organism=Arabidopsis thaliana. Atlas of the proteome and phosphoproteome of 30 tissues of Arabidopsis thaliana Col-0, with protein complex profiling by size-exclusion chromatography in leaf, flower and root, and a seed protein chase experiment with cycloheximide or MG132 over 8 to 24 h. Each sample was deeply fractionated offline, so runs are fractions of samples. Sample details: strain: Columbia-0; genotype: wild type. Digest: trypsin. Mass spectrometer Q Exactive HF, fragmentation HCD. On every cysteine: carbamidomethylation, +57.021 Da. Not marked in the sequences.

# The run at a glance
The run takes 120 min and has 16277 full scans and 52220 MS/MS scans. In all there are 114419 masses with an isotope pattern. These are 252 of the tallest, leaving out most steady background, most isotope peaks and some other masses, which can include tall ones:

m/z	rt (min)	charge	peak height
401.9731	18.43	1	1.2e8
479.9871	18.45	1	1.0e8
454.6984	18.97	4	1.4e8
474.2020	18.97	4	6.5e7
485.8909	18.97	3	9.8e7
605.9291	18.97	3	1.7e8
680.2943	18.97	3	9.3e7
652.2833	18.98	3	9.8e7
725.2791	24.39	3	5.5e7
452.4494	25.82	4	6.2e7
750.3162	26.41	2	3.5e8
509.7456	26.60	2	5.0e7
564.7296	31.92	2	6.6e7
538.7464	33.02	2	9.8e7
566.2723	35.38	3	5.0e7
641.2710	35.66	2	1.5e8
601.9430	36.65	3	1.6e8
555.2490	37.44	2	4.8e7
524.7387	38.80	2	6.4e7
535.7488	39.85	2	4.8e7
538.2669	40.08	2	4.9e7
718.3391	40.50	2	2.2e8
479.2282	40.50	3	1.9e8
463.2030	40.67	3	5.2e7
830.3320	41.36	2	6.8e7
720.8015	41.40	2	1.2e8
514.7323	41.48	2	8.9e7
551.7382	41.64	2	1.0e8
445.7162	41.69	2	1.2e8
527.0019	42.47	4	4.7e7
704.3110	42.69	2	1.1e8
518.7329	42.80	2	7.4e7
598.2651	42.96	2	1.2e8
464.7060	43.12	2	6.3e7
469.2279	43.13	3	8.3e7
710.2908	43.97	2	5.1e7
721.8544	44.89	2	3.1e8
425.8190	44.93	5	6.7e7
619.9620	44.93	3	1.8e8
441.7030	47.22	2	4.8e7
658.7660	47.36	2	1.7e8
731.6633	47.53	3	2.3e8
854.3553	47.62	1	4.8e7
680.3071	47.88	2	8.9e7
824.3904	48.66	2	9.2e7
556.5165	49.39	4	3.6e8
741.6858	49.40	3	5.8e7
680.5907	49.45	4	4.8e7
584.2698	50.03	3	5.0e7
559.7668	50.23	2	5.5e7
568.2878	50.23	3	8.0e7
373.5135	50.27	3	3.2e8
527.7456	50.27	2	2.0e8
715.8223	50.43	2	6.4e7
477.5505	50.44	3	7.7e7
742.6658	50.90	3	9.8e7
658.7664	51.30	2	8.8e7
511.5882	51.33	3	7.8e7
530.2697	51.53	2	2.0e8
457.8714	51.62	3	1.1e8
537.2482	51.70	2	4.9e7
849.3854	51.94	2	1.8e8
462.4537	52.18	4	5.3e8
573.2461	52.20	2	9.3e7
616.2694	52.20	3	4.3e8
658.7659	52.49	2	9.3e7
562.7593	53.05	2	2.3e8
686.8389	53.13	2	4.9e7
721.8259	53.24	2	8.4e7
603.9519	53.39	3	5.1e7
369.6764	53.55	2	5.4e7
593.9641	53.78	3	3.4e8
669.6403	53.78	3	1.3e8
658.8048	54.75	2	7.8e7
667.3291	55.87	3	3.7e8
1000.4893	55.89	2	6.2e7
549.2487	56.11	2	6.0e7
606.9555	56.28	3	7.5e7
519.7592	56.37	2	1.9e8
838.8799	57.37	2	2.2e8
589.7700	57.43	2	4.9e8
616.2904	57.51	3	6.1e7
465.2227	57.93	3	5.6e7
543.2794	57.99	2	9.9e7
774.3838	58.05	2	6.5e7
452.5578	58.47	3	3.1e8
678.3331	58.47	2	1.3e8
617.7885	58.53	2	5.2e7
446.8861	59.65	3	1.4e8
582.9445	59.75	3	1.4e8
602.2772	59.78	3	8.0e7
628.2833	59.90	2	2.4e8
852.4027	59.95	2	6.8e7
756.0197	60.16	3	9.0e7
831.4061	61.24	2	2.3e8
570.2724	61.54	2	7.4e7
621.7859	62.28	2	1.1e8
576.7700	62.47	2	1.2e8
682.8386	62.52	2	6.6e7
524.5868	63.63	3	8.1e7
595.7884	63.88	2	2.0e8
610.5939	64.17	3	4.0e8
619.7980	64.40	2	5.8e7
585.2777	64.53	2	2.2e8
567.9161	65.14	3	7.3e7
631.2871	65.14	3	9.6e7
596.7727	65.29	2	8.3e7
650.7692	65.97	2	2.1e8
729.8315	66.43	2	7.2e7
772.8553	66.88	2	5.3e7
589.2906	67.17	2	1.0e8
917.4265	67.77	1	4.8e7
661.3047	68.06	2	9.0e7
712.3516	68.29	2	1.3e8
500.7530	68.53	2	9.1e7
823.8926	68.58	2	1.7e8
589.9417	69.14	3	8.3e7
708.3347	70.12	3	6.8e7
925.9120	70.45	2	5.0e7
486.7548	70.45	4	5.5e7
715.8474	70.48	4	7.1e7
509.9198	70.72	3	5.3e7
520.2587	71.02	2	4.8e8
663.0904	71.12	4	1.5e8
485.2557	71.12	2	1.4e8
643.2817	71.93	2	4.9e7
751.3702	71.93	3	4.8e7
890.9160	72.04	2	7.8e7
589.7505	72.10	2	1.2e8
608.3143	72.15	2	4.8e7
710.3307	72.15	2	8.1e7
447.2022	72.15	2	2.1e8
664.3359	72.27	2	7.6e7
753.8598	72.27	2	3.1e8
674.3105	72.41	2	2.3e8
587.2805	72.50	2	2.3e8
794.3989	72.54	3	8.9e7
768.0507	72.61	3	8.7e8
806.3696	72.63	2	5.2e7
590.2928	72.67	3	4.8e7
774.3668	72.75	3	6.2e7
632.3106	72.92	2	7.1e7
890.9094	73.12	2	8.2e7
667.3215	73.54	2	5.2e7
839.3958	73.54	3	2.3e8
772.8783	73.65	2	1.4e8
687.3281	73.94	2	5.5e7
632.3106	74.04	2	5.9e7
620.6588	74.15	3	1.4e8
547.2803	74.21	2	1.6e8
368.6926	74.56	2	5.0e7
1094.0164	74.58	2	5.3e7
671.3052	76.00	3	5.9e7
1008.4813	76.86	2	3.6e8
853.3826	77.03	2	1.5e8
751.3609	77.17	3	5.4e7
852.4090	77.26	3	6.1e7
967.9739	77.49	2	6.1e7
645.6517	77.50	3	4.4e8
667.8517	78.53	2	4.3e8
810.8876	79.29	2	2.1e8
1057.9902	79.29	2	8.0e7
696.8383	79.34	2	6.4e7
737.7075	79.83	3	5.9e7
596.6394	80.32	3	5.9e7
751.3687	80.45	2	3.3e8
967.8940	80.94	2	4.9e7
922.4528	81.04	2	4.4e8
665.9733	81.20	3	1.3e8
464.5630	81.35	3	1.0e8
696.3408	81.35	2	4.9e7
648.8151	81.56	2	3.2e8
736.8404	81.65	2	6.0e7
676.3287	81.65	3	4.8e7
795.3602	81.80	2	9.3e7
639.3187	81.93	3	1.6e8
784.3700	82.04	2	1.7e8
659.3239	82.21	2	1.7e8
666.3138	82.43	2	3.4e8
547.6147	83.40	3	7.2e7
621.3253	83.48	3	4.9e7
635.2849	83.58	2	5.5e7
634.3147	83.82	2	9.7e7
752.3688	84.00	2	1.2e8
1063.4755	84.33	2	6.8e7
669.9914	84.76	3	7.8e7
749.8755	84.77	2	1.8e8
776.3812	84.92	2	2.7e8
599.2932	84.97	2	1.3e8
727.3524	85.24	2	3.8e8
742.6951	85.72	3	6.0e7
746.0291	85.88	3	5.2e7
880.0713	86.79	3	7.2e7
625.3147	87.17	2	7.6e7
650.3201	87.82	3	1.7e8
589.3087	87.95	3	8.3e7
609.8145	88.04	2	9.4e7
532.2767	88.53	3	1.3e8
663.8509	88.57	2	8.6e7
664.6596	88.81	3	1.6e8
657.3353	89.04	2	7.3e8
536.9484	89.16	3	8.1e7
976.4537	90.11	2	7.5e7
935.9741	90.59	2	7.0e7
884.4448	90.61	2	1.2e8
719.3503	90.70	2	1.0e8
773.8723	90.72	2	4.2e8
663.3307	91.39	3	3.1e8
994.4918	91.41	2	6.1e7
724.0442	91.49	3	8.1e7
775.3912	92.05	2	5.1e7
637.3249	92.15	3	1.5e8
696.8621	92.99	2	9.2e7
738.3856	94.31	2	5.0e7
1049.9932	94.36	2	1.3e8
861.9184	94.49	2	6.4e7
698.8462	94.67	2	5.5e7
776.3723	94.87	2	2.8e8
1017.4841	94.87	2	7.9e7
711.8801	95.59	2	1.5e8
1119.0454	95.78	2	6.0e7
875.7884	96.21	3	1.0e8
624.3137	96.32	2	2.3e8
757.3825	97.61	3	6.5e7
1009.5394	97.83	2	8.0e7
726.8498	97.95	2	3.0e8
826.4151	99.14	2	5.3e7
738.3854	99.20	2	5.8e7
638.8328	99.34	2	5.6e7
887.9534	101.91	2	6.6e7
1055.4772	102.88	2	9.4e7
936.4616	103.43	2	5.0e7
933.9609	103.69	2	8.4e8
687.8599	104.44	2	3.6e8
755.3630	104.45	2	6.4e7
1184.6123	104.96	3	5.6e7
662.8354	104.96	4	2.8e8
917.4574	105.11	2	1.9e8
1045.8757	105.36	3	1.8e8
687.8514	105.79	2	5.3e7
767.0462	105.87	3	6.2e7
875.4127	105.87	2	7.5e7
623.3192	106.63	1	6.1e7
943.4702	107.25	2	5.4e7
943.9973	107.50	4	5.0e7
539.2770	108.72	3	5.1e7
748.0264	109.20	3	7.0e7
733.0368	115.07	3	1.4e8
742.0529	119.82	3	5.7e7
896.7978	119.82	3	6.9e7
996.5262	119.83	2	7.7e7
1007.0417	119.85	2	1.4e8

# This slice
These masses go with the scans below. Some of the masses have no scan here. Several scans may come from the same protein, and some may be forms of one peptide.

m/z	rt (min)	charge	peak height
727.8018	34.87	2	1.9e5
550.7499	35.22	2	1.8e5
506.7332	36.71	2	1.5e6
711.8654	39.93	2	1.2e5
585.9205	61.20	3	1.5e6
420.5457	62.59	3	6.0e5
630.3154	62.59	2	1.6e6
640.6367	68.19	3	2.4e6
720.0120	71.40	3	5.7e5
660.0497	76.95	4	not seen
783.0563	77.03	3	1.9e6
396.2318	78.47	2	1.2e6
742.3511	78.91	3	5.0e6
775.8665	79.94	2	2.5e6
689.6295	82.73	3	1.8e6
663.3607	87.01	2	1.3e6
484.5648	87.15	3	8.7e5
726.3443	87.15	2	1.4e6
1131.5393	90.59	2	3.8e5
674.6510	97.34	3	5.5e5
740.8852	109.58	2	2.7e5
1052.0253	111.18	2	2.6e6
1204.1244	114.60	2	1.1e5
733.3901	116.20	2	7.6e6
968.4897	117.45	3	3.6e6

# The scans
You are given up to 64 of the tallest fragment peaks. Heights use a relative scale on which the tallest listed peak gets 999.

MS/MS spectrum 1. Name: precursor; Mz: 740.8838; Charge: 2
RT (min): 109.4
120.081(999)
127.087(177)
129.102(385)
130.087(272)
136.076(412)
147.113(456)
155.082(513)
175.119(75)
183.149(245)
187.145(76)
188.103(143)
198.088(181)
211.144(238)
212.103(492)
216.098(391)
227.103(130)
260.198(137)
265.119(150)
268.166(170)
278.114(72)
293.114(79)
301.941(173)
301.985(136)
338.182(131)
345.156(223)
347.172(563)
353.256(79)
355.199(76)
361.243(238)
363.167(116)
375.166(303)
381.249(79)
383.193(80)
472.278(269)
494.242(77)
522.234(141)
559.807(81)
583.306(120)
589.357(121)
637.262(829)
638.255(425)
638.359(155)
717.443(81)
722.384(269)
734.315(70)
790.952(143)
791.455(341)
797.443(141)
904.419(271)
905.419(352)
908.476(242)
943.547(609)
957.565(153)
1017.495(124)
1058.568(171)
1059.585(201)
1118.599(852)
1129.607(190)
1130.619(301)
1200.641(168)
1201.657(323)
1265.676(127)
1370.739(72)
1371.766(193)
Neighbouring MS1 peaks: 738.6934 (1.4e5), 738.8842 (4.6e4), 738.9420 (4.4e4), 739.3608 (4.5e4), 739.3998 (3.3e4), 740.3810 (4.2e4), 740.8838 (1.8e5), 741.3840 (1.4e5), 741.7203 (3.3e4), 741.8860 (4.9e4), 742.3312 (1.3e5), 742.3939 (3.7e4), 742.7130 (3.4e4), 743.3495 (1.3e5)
Plausible peptides:
1. NTFPLWALAEYR, 99%
From: Lupeol synthase 1 (LUP1, Q9C5M3)
Peaks accounted for: 175.119 -> y1 +R | 338.182 -> y2 +Y | 722.384 -> y6 | 908.476 -> y7 +W | 1118.599 -> y9 +PL | 559.807 -> y9^2 | 1265.676 -> y10 +F | 216.098 -> b2 +NT | 363.167 -> b3 +F | 198.088 -> b2-H2O | 345.156 -> b3-H2O | 188.103 -> a2 | 120.081 -> imm. F | 136.076 -> imm. Y

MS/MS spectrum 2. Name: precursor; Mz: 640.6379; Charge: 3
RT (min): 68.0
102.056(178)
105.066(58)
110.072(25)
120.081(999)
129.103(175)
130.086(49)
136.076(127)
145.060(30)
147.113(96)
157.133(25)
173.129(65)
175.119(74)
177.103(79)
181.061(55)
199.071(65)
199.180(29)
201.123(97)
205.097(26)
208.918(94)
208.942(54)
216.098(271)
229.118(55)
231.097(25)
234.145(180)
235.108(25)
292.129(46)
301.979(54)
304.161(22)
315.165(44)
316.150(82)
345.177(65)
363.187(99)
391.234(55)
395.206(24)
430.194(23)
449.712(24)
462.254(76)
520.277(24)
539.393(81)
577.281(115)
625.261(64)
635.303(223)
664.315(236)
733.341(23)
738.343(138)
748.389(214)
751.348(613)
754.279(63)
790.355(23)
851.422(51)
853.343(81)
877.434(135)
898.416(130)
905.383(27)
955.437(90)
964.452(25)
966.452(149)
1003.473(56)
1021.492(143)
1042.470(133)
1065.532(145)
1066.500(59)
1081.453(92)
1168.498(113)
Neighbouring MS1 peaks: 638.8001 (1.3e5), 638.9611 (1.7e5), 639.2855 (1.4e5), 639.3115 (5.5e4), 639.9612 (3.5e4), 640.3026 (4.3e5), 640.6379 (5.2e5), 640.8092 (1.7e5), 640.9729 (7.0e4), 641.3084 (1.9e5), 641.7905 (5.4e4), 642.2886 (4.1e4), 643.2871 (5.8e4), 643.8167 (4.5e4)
Plausible peptides:
1. KYVEDLESGFSSDVESK selected as M+1, 99%
From: Protein CASP (CASP, Q9LS42)
Peaks accounted for: 147.113 -> y1 +K | 234.145 -> y2 +S | 363.187 -> y3 +E | 462.254 -> y4 +V | 577.281 -> y5 +D | 664.315 -> y6 +S | 751.348 -> y7 +S | 898.416 -> y8 +F | 449.712 -> y8^2 | 955.437 -> y9 +G | 1042.470 -> y10 +S | 391.234 -> b3 +KYV | 520.277 -> b4 +E | 635.303 -> b5 +D | 748.389 -> b6 +L | 877.434 -> b7 +E | 964.452 -> b8 +S | 1021.492 -> b9 +G | 129.103 -> y1-H2O | 130.086 -> y1-NH3 | 345.177 -> y3-H2O | 733.341 -> y7-H2O | 1003.473 -> b9-H2O | 145.060 -> internal SG | 177.103 -> internal GF-CO | 201.123 -> internal VE-CO | 205.097 -> internal GF | 229.118 -> internal VE | 235.108 -> internal FS | 292.129 -> internal SGF | 316.150 -> internal VES | 102.056 -> imm. E | 120.081 -> imm. F | 136.076 -> imm. Y

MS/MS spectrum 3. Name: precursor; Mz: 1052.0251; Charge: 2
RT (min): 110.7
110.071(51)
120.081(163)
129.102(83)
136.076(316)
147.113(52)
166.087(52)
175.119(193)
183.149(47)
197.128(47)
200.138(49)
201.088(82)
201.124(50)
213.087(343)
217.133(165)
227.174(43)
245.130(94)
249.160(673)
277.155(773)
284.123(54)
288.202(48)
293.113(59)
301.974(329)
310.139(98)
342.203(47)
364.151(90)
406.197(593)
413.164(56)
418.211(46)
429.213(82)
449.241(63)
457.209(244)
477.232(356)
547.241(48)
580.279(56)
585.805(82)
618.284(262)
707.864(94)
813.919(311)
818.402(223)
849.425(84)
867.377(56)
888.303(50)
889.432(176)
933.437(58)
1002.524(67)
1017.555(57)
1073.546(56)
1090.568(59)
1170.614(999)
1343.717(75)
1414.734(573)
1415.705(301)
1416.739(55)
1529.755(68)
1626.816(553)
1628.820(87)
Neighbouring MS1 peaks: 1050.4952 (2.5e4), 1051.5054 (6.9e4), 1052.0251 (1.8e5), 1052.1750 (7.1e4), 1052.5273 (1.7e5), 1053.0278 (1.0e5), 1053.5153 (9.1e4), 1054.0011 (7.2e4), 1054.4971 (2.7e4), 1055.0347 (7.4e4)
Plausible peptides:
1. LYEAPDPFPALASIAEQDR, 99%
From: Protein CASP (CASP, Q9LS42)
Peaks accounted for: 175.119 -> y1 +R | 418.211 -> y3 +QD | 547.241 -> y4 +E | 618.284 -> y5 +A | 818.402 -> y7 +SI | 889.432 -> y8 +A | 1002.524 -> y9 +L | 1073.546 -> y10 +A | 1170.614 -> y11 +P | 585.805 -> y11^2 | 1414.734 -> y13 +PF | 707.864 -> y13^2 | 1529.755 -> y14 +D | 1626.816 -> y15 +P | 813.919 -> y15^2 | 849.425 -> y16^2 +A | 277.155 -> b2 +LY | 406.197 -> b3 +E | 477.232 -> b4 +A | 933.437 -> b8 | 249.160 -> a2 | 449.241 -> a4 | 201.088 -> internal EA | 201.124 -> internal SI | 213.087 -> internal PD | 217.133 -> internal PF-CO | 245.130 -> internal PF | 284.123 -> internal APD | 293.113 -> internal YE | 310.139 -> internal PDP | 364.151 -> internal YEA | 413.164 -> internal EAPD | 457.209 -> internal PDPF | 120.081 -> imm. F | 136.076 -> imm. Y

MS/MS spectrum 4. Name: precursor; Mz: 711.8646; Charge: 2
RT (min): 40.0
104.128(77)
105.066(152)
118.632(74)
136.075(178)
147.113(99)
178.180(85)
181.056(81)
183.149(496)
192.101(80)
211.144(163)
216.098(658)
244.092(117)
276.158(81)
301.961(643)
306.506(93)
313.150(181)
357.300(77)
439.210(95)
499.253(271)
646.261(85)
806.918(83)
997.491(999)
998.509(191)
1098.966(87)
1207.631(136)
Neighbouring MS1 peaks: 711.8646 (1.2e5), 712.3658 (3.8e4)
Plausible peptides:
1. SQPIPAENNEPVK, 75%
2. anything else, 25%
From: Protein disulfide isomerase-like 1-1 (PDIL1-1, Q9XI01) (or a close relative), if the peptide is right
Peaks accounted for: 147.113 -> y1 +K | 997.491 -> y9 | 499.253 -> y9^2 | 1207.631 -> y11 +PI | 216.098 -> b2 +SQ | 313.150 -> b3 +P | 183.149 -> internal PI-CO | 211.144 -> internal PI | 244.092 -> internal EN

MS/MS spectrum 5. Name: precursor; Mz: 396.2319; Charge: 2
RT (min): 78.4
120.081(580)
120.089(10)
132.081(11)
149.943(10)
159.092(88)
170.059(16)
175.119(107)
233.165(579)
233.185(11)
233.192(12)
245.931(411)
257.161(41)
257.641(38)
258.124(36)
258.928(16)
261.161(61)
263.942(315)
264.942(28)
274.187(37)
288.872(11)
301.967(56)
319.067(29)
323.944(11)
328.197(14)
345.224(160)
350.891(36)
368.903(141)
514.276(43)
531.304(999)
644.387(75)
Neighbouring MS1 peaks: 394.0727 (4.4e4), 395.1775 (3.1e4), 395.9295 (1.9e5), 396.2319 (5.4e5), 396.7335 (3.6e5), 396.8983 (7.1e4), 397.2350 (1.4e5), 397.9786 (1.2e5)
Plausible peptides:
1. FLNAAVR selected as M+1, 25%
2. anything else, 75%
Peaks accounted for: 175.119 -> y1 +R | 274.187 -> y2 +V | 345.224 -> y3 +A | 261.161 -> b2 +FL | 257.161 -> y2-NH3 | 328.197 -> y3-NH3 | 233.165 -> a2 | 120.081 -> imm. F

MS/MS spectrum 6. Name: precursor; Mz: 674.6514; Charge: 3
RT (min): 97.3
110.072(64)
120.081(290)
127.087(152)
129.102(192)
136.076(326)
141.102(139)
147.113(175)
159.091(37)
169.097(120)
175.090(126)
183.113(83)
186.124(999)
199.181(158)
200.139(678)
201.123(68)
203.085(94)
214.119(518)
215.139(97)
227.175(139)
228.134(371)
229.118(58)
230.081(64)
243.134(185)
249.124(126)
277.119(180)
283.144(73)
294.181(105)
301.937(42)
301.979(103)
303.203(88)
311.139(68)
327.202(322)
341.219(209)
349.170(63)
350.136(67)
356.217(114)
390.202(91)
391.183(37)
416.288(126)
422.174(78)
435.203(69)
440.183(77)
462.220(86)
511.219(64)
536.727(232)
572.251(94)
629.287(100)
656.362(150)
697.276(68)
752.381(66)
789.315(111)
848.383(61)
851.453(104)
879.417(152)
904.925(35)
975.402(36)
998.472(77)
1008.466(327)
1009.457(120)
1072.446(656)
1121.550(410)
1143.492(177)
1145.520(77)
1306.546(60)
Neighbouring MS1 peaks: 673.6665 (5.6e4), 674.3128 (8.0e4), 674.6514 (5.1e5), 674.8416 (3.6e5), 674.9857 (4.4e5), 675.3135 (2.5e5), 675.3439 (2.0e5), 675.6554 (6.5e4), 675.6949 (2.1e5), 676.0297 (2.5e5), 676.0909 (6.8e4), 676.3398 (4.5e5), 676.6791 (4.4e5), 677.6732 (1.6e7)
Plausible peptides:
1. NVLLEFYAPWCGHCQK, 50%
2. NVLIEFYAPWCGHCQK, 50%
The I/L forms fit the peaks equally well.
From: Protein disulfide isomerase-like 1-1 (PDIL1-1, Q9XI01) (or a close relative)
Peaks accounted for (best match): 147.113 -> y1 +K | 435.203 -> y3 +CQ | 572.251 -> y4 +H | 629.287 -> y5 +G | 789.315 -> y6 +C | 975.402 -> y7 +W | 1072.446 -> y8 +P | 536.727 -> y8^2 | 1143.492 -> y9 +A | 1306.546 -> y10 +Y | 848.383 -> y13^2 +LEF | 904.925 -> y14^2 +L | 214.119 -> b2 +NV | 327.202 -> b3 +L | 129.102 -> y1-H2O | 186.124 -> a2 | 141.102 -> internal AP-CO | 169.097 -> internal AP | 199.181 -> internal LL-CO | 215.139 -> internal LE-CO | 227.175 -> internal LL | 243.134 -> internal LE | 249.124 -> internal EF-CO | 277.119 -> internal EF | 283.144 -> internal FY-CO | 311.139 -> internal FY | 356.217 -> internal LLE | 390.202 -> internal LEF | 422.174 -> internal EFY-H2O | 440.183 -> internal EFY | 511.219 -> internal EFYA | 110.072 -> imm. H | 120.081 -> imm. F | 136.076 -> imm. Y | 159.091 -> imm. W

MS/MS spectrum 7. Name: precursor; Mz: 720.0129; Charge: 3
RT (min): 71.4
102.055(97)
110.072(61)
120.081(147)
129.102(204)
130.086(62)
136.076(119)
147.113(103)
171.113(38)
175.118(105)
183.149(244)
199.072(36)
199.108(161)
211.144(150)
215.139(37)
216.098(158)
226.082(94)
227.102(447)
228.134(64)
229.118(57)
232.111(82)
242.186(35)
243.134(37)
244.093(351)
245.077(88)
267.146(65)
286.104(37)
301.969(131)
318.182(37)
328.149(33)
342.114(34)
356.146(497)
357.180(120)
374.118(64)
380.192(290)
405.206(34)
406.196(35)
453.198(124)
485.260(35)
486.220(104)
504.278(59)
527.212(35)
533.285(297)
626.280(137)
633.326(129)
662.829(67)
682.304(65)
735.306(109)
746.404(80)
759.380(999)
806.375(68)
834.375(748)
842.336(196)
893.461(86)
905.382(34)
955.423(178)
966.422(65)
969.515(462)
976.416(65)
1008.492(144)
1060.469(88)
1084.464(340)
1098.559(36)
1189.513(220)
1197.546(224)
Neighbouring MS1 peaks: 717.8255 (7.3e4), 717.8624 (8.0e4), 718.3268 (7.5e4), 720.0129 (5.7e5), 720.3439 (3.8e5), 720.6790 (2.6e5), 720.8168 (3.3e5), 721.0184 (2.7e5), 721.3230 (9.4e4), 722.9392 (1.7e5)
Plausible peptides:
1. AHPQGDEVPEEPLPEPFNR, 90%
From: CDT1-like protein a, chloroplastic (CDT1A, Q9SJW9)
Peaks accounted for: 175.118 -> y1 +R | 533.285 -> y4 +PFN | 267.146 -> y4^2 | 759.380 -> y6 +PE | 380.192 -> y6^2 | 969.515 -> y8 +PL | 485.260 -> y8^2 | 1098.559 -> y9 +E | 662.829 -> y11^2 +PE | 735.306 -> b7 | 834.375 -> b8 +V | 1060.469 -> b10 +PE | 1189.513 -> b11 +E | 806.375 -> a8 | 356.146 -> internal PEE | 453.198 -> internal PEEP | 527.212 -> internal PQGDE | 626.280 -> internal PQGDEV | 102.055 -> imm. E | 110.072 -> imm. H | 120.081 -> imm. F
Probable second peptide in the scan: NEIEICFESGDK, 2+, precursor 720.82. Ions: 147.113 -> y1 | 244.093 -> b2 | 406.196 -> y4 | 486.220 -> b4 | 682.304 -> y6 | 842.336 -> y7 | 955.423 -> y8 | 1084.464 -> y9 | 1197.546 -> y10

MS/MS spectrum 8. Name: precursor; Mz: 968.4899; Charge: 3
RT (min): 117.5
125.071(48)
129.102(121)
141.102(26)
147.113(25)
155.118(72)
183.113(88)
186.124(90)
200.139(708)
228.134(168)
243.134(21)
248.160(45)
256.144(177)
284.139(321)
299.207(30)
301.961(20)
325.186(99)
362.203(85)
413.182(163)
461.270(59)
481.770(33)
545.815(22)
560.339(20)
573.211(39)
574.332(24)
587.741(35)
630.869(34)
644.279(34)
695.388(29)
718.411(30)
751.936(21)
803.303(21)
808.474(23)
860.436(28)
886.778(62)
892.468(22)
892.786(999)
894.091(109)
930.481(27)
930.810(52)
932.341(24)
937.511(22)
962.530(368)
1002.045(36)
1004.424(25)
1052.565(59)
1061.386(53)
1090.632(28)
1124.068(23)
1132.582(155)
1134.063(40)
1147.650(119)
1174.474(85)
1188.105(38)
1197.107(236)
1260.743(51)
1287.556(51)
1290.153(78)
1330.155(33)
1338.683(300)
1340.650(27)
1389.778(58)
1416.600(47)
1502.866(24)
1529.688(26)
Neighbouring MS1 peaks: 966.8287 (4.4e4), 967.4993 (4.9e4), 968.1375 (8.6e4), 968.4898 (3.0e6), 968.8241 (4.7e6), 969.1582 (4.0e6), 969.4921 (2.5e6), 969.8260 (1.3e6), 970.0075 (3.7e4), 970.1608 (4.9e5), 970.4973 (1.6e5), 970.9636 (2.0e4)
Plausible peptides:
1. NLPWECTEEELIELGKPFGTVVNTK, 99%
From: hypothetical protein (AT9943_LOCUS22042, A0A7G2FK42)
Peaks accounted for: 147.113 -> y1 +K | 248.160 -> y2 +T | 362.203 -> y3 +N | 461.270 -> y4 +V | 560.339 -> y5 +V | 718.411 -> y7 +GT | 962.530 -> y9 +PF | 481.770 -> y9^2 | 1090.632 -> y10 +K | 545.815 -> y10^2 | 1147.650 -> y11 +G | 574.332 -> y11^2 | 1260.743 -> y12 +L | 630.869 -> y12^2 | 1389.778 -> y13 +E | 695.388 -> y13^2 | 1502.866 -> y14 +I | 751.936 -> y14^2 | 808.474 -> y15^2 +L | 937.511 -> y17^2 +EE | 1002.045 -> y18^2 +E | 1052.565 -> y19^2 +T | 1132.582 -> y20^2 +C | 1197.107 -> y21^2 +E | 1290.153 -> y22^2 +W | 860.436 -> y22^3 | 1338.683 -> y23^2 +P | 892.786 -> y23^3 | 930.481 -> y24^3 +L | 228.134 -> b2 +NL | 325.186 -> b3 +P | 129.102 -> y1-H2O | 1124.068 -> y20-NH3^2 | 1188.105 -> y21-H2O^2 | 1330.155 -> y23-NH3^2 | 200.139 -> a2 | 186.124 -> internal GK | 243.134 -> internal EL | 256.144 -> internal PW-CO | 284.139 -> internal PW | 299.207 -> internal LGK | 413.182 -> internal PWE | 573.211 -> internal PWEC | 803.303 -> internal PWECTE | 930.810 -> y24^3 iso1

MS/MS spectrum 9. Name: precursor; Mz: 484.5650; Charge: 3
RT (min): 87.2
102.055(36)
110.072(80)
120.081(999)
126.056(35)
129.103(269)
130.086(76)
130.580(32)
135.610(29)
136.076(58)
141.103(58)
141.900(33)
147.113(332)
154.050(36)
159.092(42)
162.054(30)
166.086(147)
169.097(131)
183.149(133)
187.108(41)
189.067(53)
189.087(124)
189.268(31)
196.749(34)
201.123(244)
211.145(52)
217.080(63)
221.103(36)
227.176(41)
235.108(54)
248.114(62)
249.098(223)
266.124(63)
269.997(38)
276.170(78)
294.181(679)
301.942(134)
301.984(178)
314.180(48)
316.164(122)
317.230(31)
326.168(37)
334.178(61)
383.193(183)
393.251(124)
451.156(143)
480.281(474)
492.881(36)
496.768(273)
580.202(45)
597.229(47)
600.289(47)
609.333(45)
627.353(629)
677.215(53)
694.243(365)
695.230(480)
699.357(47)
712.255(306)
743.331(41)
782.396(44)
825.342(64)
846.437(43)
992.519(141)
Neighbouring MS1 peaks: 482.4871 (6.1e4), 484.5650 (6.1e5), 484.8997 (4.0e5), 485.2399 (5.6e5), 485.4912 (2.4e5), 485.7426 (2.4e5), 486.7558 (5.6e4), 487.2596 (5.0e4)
Plausible peptides:
1. QHSDEDIFSVFK, 99%
From: GBF-interacting protein 1 (GIP1, Q8VZS6)
Peaks accounted for: 147.113 -> y1 +K | 294.181 -> y2 +F | 393.251 -> y3 +V | 480.281 -> y4 +S | 627.353 -> y5 +F | 314.180 -> y5^2 | 266.124 -> b2 +QH | 597.229 -> b5 +SDE | 712.255 -> b6 +D | 825.342 -> b7 +I | 129.103 -> y1-H2O | 130.086 -> y1-NH3 | 276.170 -> y2-H2O | 609.333 -> y5-H2O | 248.114 -> b2-H2O | 249.098 -> b2-NH3 | 451.156 -> b4-NH3 | 580.202 -> b5-NH3 | 694.243 -> b6-H2O | 695.230 -> b6-NH3 | 169.097 -> internal SV-H2O | 187.108 -> internal SV | 235.108 -> internal FS | 316.164 -> internal FSV-H2O | 334.178 -> internal FSV | 102.055 -> imm. E | 110.072 -> imm. H | 120.081 -> imm. F

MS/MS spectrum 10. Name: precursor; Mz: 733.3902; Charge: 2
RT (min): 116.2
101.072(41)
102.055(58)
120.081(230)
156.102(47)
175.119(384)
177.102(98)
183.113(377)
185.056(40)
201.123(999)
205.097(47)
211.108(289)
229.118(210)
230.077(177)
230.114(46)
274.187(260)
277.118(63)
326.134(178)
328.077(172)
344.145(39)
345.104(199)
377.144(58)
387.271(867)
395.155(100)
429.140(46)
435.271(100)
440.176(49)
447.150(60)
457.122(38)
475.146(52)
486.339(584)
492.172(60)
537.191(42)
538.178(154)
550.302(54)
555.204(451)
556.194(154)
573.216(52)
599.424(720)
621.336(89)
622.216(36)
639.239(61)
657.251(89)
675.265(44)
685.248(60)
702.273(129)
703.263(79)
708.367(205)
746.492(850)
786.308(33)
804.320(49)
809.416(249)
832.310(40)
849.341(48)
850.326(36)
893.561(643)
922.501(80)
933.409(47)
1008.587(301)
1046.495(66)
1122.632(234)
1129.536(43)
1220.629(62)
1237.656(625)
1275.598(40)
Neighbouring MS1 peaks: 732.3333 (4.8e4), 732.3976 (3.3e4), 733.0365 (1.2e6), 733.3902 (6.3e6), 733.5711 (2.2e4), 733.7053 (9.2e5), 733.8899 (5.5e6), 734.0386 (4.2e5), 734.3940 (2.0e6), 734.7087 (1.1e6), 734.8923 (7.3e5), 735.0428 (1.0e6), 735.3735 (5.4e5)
Plausible peptides:
1. EVDNDFFLVLVR, 99%
From: NPL4-like protein 2 (At2g47970, O82264)
Peaks accounted for: 175.119 -> y1 +R | 274.187 -> y2 +V | 387.271 -> y3 +L | 486.339 -> y4 +V | 599.424 -> y5 +L | 746.492 -> y6 +F | 893.561 -> y7 +F | 1008.587 -> y8 +D | 1122.632 -> y9 +N | 1237.656 -> y10 +D | 229.118 -> b2 +EV | 344.145 -> b3 +D | 573.216 -> b5 +ND | 1220.629 -> y10-NH3 | 211.108 -> b2-H2O | 326.134 -> b3-H2O | 440.176 -> b4-H2O | 555.204 -> b5-H2O | 556.194 -> b5-NH3 | 702.273 -> b6-H2O | 703.263 -> b6-NH3 | 849.341 -> b7-H2O | 850.326 -> b7-NH3 | 102.055 -> a1 | 201.123 -> a2 | 230.077 -> internal DN | 345.104 -> internal DND | 377.144 -> internal NDF | 492.172 -> internal DNDF | 120.081 -> imm. F
Probable second peptide in the scan: GFFEVTHDITQLTSADFLR, 3+, precursor 733.04. Ions: 205.097 -> b2 | 435.271 -> y3 | 550.302 -> y4 | 621.336 -> y5 | 708.367 -> y6 | 809.416 -> y7 | 922.501 -> y8 | 933.409 -> b8 | 1046.495 -> b9 | 1275.598 -> b11

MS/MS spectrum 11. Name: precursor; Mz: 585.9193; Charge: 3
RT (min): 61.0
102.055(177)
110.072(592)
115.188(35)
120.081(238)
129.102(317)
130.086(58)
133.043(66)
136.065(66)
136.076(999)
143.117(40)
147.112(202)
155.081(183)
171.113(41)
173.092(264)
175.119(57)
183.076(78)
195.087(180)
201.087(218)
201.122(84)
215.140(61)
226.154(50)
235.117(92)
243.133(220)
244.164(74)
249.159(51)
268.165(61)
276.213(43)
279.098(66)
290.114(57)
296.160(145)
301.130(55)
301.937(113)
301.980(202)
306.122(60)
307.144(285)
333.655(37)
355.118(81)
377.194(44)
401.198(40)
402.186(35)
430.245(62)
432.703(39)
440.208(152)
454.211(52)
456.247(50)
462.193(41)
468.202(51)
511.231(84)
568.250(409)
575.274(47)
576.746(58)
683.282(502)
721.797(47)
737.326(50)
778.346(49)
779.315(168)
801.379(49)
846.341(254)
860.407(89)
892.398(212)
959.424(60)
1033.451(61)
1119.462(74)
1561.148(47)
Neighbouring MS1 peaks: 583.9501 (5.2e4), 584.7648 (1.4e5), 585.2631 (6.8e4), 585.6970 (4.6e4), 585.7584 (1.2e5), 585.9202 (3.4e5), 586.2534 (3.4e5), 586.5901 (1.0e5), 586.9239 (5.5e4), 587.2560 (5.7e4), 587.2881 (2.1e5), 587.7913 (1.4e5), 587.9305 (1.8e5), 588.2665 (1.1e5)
Plausible peptides:
1. EALEGHCIYDGGFCK, 99%
From: hypothetical protein (AT9943_LOCUS22042, A0A7G2FK42)
Peaks accounted for: 147.112 -> y1 +K | 307.144 -> y2 +C | 454.211 -> y3 +F | 511.231 -> y4 +G | 568.250 -> y5 +G | 683.282 -> y6 +D | 846.341 -> y7 +Y | 959.424 -> y8 +I | 1119.462 -> y9 +C | 721.797 -> y12^2 +EGH | 778.346 -> y13^2 +L | 201.087 -> b2 +EA | 129.102 -> y1-H2O | 130.086 -> y1-NH3 | 290.114 -> y2-NH3 | 183.076 -> b2-H2O | 296.160 -> b3-H2O | 779.315 -> b7-H2O | 892.398 -> b8-H2O | 102.055 -> a1 | 173.092 -> a2 | 195.087 -> internal GH | 215.140 -> internal LE-CO | 243.133 -> internal LE | 279.098 -> internal YD | 355.118 -> internal GHC | 468.202 -> internal GHCI | 110.072 -> imm. H | 120.081 -> imm. F | 133.043 -> imm. C(cam) | 136.076 -> imm. Y

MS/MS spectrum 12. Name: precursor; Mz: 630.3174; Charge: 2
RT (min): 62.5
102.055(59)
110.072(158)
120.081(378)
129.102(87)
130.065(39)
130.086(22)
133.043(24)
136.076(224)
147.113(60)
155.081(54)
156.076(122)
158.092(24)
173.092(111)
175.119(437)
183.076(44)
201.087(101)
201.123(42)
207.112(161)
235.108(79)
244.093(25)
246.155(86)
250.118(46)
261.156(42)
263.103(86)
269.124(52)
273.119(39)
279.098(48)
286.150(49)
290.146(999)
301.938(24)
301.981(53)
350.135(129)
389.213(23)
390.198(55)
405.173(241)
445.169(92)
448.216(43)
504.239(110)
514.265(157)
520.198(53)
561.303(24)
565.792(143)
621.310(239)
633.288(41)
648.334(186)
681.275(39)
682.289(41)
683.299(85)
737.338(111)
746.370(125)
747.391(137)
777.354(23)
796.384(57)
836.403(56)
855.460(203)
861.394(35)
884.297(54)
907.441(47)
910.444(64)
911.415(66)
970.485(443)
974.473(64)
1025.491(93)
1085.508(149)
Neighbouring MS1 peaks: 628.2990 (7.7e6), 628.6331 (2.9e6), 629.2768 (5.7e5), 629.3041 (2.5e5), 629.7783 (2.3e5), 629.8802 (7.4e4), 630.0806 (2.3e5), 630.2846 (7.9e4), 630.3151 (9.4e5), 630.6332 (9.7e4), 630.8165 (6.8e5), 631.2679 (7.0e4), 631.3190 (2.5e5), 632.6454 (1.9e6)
Plausible peptides:
1. ERLDLLDDDR, 99%
From: Abscisic acid receptor PYL1 (PYL1, Q8VZS8)
Peaks accounted for: 175.119 -> y1 +R | 290.146 -> y2 +D | 405.173 -> y3 +D | 520.198 -> y4 +D | 633.288 -> y5 +L | 746.370 -> y6 +L | 861.394 -> y7 +D | 974.473 -> y8 +L | 565.792 -> y9^2 +R | 286.150 -> b2 +ER | 514.265 -> b4 +LD | 855.460 -> b7 +LLD | 970.485 -> b8 +D | 1085.508 -> b9 +D | 158.092 -> y1-NH3 | 273.119 -> y2-NH3 | 269.124 -> b2-NH3 | 102.055 -> a1 | 621.310 -> precursor-H2O^2

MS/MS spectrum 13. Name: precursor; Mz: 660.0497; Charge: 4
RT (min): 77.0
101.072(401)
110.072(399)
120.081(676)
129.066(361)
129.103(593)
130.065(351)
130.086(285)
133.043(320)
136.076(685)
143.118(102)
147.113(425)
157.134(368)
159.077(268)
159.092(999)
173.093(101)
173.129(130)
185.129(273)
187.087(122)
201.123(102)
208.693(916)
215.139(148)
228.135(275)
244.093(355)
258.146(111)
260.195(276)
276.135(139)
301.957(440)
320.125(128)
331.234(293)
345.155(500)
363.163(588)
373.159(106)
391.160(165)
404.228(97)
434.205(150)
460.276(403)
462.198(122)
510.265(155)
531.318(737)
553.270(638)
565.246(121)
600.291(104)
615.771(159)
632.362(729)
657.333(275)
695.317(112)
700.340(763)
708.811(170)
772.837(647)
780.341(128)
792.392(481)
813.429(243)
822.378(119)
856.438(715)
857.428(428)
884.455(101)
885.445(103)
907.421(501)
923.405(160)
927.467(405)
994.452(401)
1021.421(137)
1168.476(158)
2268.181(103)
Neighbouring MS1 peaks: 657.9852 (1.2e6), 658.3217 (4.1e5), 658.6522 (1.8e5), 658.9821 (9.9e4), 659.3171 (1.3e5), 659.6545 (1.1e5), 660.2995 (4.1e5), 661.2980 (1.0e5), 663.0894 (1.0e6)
Plausible peptides:
1. GAWTFSDRDHGWQVSDCTAEALK, 99%
From: Lupeol synthase 1 (LUP1, Q9C5M3)
Peaks accounted for: 147.113 -> y1 +K | 260.195 -> y2 +L | 331.234 -> y3 +A | 460.276 -> y4 +E | 531.318 -> y5 +A | 632.362 -> y6 +T | 792.392 -> y7 +C | 907.421 -> y8 +D | 994.452 -> y9 +S | 129.066 -> b2 +GA | 615.771 -> b11^2 | 708.811 -> b12^2 +W | 772.837 -> b13^2 +Q | 822.378 -> b14^2 +V | 923.405 -> b16^2 +SD | 129.103 -> y1-H2O | 130.086 -> y1-NH3 | 101.072 -> a2 | 157.134 -> internal AL-CO | 173.093 -> internal TA | 185.129 -> internal AL | 228.135 -> internal QV | 110.072 -> imm. H | 120.081 -> imm. F | 133.043 -> imm. C(cam) | 159.092 -> imm. W

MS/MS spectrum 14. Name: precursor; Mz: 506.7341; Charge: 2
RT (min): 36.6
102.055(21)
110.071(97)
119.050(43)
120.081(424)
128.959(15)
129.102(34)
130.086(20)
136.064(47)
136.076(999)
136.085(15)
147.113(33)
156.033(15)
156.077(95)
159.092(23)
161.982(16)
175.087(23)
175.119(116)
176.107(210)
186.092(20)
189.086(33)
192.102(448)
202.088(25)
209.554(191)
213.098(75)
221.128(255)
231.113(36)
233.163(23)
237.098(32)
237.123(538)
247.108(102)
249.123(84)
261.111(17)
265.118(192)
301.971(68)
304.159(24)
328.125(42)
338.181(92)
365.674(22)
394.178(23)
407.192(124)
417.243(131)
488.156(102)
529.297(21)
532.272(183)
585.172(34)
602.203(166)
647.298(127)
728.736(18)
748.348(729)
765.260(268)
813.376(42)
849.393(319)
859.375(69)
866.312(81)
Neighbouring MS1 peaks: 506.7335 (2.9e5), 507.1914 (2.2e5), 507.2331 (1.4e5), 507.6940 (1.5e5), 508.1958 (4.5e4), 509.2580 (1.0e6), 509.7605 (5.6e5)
Plausible peptides:
1. YTTDDIER, 99%
From: Exocyst subunit Exo70 family protein (EXO70E1, Q9LIA2)
Peaks accounted for: 175.119 -> y1 +R | 304.159 -> y2 +E | 417.243 -> y3 +I | 532.272 -> y4 +D | 647.298 -> y5 +D | 748.348 -> y6 +T | 849.393 -> y7 +T | 265.118 -> b2 +YT | 365.674 -> y6-H2O^2 | 247.108 -> b2-H2O | 237.123 -> a2 | 102.055 -> imm. E | 136.076 -> imm. Y

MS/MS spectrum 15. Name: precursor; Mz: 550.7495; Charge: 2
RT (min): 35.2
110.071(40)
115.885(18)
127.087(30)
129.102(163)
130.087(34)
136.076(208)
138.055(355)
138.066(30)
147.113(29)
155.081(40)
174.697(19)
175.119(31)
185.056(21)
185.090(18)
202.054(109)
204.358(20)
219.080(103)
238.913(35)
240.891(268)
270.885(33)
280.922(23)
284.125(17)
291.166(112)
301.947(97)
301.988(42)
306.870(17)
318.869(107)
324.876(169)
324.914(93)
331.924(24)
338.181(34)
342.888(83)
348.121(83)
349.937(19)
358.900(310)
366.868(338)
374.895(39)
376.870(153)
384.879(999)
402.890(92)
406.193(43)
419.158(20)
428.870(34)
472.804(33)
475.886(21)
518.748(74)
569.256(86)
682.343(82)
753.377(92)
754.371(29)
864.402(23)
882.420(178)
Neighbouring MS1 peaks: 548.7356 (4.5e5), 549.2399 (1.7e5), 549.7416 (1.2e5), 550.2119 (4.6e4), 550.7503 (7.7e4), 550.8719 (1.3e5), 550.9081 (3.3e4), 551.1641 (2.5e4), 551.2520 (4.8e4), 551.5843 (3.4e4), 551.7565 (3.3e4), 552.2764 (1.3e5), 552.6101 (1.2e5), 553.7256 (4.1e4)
Plausible peptides:
1. AM[Oxidation]EALYDSGK, 99%
From: Aldo-keto reductase family 4 member C8 (AKR4C8, O80944) (or a close relative)
Peaks accounted for: 147.113 -> y1 +K | 291.166 -> y3 +SG | 406.193 -> y4 +D | 569.256 -> y5 +Y | 682.343 -> y6 +L | 753.377 -> y7 +A | 882.420 -> y8 +E | 219.080 -> b2 +AM[Oxidation] | 348.121 -> b3 +E | 419.158 -> b4 +A | 129.102 -> y1-H2O | 130.087 -> y1-NH3 | 864.402 -> y8-H2O | 155.081 -> b2-CH4SO | 284.125 -> b3-CH4SO | 518.748 -> precursor-CH4SO^2 | 136.076 -> imm. Y

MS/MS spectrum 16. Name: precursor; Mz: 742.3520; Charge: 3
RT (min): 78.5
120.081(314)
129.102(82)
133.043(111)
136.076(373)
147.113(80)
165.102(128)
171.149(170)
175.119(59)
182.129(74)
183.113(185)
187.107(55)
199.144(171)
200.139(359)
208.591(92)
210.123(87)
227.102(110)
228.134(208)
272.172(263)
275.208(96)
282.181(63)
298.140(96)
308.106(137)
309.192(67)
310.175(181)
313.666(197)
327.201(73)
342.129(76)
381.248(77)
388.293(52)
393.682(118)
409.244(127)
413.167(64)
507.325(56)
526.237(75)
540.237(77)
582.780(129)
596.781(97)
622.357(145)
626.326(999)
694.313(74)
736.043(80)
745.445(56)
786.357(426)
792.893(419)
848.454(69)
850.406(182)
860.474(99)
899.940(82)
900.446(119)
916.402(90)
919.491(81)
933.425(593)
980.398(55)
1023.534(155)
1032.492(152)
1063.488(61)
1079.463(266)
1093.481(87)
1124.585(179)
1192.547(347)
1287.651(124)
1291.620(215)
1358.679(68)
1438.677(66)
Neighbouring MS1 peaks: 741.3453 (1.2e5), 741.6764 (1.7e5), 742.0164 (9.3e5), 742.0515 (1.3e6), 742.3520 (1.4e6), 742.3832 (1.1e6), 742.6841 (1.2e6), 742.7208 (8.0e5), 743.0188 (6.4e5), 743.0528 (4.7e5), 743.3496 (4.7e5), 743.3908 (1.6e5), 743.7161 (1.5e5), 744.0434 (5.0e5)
Plausible peptides:
1. VSDDVRDEYLVFCPQEPR selected as M+1, 99%
From: Oleoyl-acyl carrier protein thioesterase 1, chloroplastic (FATA, Q42561)
Peaks accounted for: 175.119 -> y1 +R | 272.172 -> y2 +P | 626.326 -> y5 +PQE | 313.666 -> y5^2 | 786.357 -> y6 +C | 393.682 -> y6^2 | 933.425 -> y7 +F | 1032.492 -> y8 +V | 187.107 -> b2 +VS | 916.402 -> b8 | 1079.463 -> b9 +Y | 540.237 -> b9^2 | 1192.547 -> b10 +L | 596.781 -> b10^2 | 1291.620 -> b11 +V | 1438.677 -> b12 +F | 227.102 -> internal EP | 308.106 -> internal FC | 120.081 -> imm. F | 133.043 -> imm. C(cam) | 136.076 -> imm. Y

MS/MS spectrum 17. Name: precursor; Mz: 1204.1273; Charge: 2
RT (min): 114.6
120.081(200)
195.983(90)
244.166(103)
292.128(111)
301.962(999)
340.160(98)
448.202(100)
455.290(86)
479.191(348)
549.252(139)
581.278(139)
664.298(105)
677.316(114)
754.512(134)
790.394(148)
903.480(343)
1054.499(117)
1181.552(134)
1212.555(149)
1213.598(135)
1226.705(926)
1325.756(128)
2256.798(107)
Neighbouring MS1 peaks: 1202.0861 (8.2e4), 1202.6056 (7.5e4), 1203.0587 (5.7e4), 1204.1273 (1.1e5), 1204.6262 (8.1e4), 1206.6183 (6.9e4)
Plausible peptides:
1. QYFGLEESQVPLIIIQTADDK, 90%
From: Protein disulfide isomerase-like 1-1 (PDIL1-1, Q9XI01)
Peaks accounted for: 448.202 -> y4 | 549.252 -> y5 +T | 677.316 -> y6 +Q | 790.394 -> y7 +I | 903.480 -> y8 +I | 1226.705 -> y11 +PLI | 1325.756 -> y12 +V | 292.128 -> b2 +QY | 1181.552 -> b10 | 479.191 -> b4-NH3 | 120.081 -> imm. F

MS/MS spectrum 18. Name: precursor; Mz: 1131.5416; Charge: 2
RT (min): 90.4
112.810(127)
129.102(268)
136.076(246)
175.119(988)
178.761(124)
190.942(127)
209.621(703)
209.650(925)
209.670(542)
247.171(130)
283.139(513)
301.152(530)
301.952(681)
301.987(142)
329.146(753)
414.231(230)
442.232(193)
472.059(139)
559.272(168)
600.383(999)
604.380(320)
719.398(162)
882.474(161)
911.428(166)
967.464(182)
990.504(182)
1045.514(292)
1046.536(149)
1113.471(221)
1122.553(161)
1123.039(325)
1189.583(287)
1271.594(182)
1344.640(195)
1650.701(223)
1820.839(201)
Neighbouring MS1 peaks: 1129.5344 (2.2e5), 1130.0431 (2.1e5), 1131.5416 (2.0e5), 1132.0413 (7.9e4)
Plausible peptides:
1. GDGVLGLDNFNDYYDTSLKR, 90%
From: UDP-glucuronate 4-epimerase 2 (GAE2, Q9LPC1)
Peaks accounted for: 175.119 -> y1 +R | 604.380 -> y5 | 719.398 -> y6 +D | 882.474 -> y7 +Y | 1045.514 -> y8 +Y | 1820.839 -> y15 | 967.464 -> y16^2 +L | 329.146 -> b4 | 442.232 -> b5 +L | 301.152 -> a4 | 414.231 -> a5 | 1122.553 -> precursor-H2O^2 | 1123.039 -> precursor-NH3^2 | 136.076 -> imm. Y

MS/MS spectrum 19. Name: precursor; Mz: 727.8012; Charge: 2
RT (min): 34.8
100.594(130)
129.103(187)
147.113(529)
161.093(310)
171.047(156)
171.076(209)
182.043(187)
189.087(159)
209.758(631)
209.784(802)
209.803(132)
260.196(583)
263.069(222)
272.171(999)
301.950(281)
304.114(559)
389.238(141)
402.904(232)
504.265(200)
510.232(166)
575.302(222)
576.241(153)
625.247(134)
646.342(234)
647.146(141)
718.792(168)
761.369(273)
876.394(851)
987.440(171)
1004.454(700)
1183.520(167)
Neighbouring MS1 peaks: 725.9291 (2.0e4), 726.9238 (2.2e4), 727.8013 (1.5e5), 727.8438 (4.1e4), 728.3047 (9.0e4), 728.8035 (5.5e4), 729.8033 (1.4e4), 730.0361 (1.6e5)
Plausible peptides:
1. TSDM[Oxidation]QDDAADEIK, 99%
From: 14-3-3-like protein GF14 omega (GRF2, Q01525)
Peaks accounted for: 147.113 -> y1 +K | 260.196 -> y2 +I | 389.238 -> y3 +E | 504.265 -> y4 +D | 575.302 -> y5 +A | 646.342 -> y6 +A | 761.369 -> y7 +D | 876.394 -> y8 +D | 1004.454 -> y9 +Q | 576.241 -> y10^2 +M[Oxidation] | 189.087 -> b2 +TS | 304.114 -> b3 +D | 129.103 -> y1-H2O | 625.247 -> y11-NH3^2 | 171.076 -> b2-H2O | 161.093 -> a2 | 718.792 -> precursor-H2O^2 | 263.069 -> internal DM[Oxidation]

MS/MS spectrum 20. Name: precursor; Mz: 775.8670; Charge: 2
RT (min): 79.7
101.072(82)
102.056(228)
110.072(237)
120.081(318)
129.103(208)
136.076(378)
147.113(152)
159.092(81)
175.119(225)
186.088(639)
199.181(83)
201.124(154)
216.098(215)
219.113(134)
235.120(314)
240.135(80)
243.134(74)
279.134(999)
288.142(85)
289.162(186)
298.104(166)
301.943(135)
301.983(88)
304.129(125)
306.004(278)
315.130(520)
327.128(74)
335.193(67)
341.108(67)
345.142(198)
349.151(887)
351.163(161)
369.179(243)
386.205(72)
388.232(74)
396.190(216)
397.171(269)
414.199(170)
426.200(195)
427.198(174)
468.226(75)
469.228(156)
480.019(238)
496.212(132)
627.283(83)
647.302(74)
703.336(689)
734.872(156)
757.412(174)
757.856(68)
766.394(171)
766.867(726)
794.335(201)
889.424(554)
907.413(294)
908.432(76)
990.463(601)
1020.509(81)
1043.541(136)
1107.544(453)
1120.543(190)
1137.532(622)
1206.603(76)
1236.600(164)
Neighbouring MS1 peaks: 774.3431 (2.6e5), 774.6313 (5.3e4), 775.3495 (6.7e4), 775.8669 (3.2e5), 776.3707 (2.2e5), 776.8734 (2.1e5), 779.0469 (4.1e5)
Plausible peptides:
1. QSEVSLLM[Oxidation]DEVER, 95%
From: Protein CASP (CASP, Q9LS42)
Peaks accounted for: 175.119 -> y1 +R | 647.302 -> y5 | 794.335 -> y6 +M[Oxidation] | 907.413 -> y7 +L | 1020.509 -> y8 +L | 1107.544 -> y9 +S | 1206.603 -> y10 +V | 216.098 -> b2 +QS | 345.142 -> b3 +E | 757.412 -> b7 | 386.205 -> y3-NH3 | 889.424 -> y7-H2O | 1043.541 -> y9-CH4SO | 703.336 -> y12-NH3^2 | 327.128 -> b3-H2O | 426.200 -> b4-H2O | 101.072 -> a1 | 766.867 -> precursor-H2O^2 | 102.056 -> imm. E
Probable second peptide in the scan: QGEVFTWGEEVGGR, 2+, precursor 775.87. Ions: 186.088 -> b2 | 289.162 -> y3 | 315.130 -> b3 | 388.232 -> y4 | 414.199 -> b4 | 990.463 -> y9 | 1137.532 -> y10 | 1236.600 -> y11

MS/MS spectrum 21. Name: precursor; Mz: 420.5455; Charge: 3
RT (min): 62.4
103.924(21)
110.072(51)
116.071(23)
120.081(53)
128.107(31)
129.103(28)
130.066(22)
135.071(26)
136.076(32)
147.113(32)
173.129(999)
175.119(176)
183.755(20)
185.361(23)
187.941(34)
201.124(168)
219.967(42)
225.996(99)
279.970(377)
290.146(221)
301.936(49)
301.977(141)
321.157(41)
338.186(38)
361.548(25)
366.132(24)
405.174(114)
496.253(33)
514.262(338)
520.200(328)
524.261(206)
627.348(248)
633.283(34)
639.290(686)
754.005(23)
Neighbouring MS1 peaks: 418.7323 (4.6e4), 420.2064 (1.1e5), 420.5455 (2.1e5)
The same neutral mass as scan 12, at another charge and at about the same time. Recurring here: that scan's b4, y1, y2, y3, y4 and y5.
Plausible peptides:
1. ERLDLLDDDR, 99%
From: Abscisic acid receptor PYL1 (PYL1, Q8VZS8)
Peaks accounted for: 175.119 -> y1 +R | 290.146 -> y2 +D | 405.174 -> y3 +D | 520.200 -> y4 +D | 633.283 -> y5 +L | 514.262 -> b4 | 627.348 -> b5 +L | 496.253 -> b4-H2O

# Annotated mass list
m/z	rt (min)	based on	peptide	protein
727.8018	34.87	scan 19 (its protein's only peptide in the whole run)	TSDM[Oxidation]QDDAADEIK	GRF2 (rests on one peptide)
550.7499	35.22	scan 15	AM[Oxidation]EALYDSGK	AKR4C8 (or a close relative)
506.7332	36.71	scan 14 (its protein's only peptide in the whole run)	YTTDDIER	EXO70E1 (rests on one peptide)
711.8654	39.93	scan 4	SQPIPAENNEPVK (uncertain)	PDIL1-1 (or a close relative), if the peptide is right
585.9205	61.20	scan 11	EALEGHCIYDGGFCK	hypothetical protein (A0A7G2FK42)
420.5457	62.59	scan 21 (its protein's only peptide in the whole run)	ERLDLLDDDR	PYL1 (rests on one peptide)
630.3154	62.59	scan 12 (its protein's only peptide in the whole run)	ERLDLLDDDR	PYL1 (rests on one peptide)
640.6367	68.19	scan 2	KYVEDLESGFSSDVESK selected as M+1	CASP
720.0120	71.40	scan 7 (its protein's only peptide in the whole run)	AHPQGDEVPEEPLPEPFNR	CDT1A (rests on one peptide)
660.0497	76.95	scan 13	GAWTFSDRDHGWQVSDCTAEALK	LUP1
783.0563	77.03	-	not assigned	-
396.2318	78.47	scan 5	FLNAAVR selected as M+1 (only a guess)	-
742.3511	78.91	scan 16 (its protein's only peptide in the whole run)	VSDDVRDEYLVFCPQEPR selected as M+1	FATA (rests on one peptide)
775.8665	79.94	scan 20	QSEVSLLM[Oxidation]DEVER	CASP
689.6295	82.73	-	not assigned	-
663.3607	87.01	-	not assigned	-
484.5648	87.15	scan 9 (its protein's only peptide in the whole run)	QHSDEDIFSVFK	GIP1 (rests on one peptide)
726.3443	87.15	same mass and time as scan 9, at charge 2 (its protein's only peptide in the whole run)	QHSDEDIFSVFK	GIP1 (rests on one peptide)
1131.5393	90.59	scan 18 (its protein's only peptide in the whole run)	GDGVLGLDNFNDYYDTSLKR	GAE2 (rests on one peptide)
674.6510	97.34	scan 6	NVLLEFYAPWCGHCQK (I or L uncertain)	PDIL1-1 (or a close relative)
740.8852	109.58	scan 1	NTFPLWALAEYR	LUP1
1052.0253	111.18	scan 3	LYEAPDPFPALASIAEQDR	CASP
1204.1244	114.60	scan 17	QYFGLEESQVPLIIIQTADDK	PDIL1-1
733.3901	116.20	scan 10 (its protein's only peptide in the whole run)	EVDNDFFLVLVR	At2g47970 (rests on one peptide)
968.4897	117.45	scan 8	NLPWECTEEELIELGKPFGTVVNTK	hypothetical protein (A0A7G2FK42)

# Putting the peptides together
- Scans 1 and 13: 2 peptides of Lupeol synthase 1 (LUP1, Q9C5M3). These scans cover residues 468-490 and 739-750 of its 757 residues.
- Scans 2, 3 and 20: 3 peptides of Protein CASP (CASP, Q9LS42). These scans cover residues 117-135, 255-267 and 578-594 of its 689 residues.
- Scans 6 and 17: 2 peptides of Protein disulfide isomerase-like 1-1 (PDIL1-1, Q9XI01). These scans cover residues 315-335 and 394-409 of its 501 residues. 1 of the peptides could also come from a close relative. Scan 4 may belong here too.
- Scans 8 and 11: 2 peptides of hypothetical protein (AT9943_LOCUS22042, A0A7G2FK42). These scans cover residues 24-48 and 301-315 of its 1183 residues.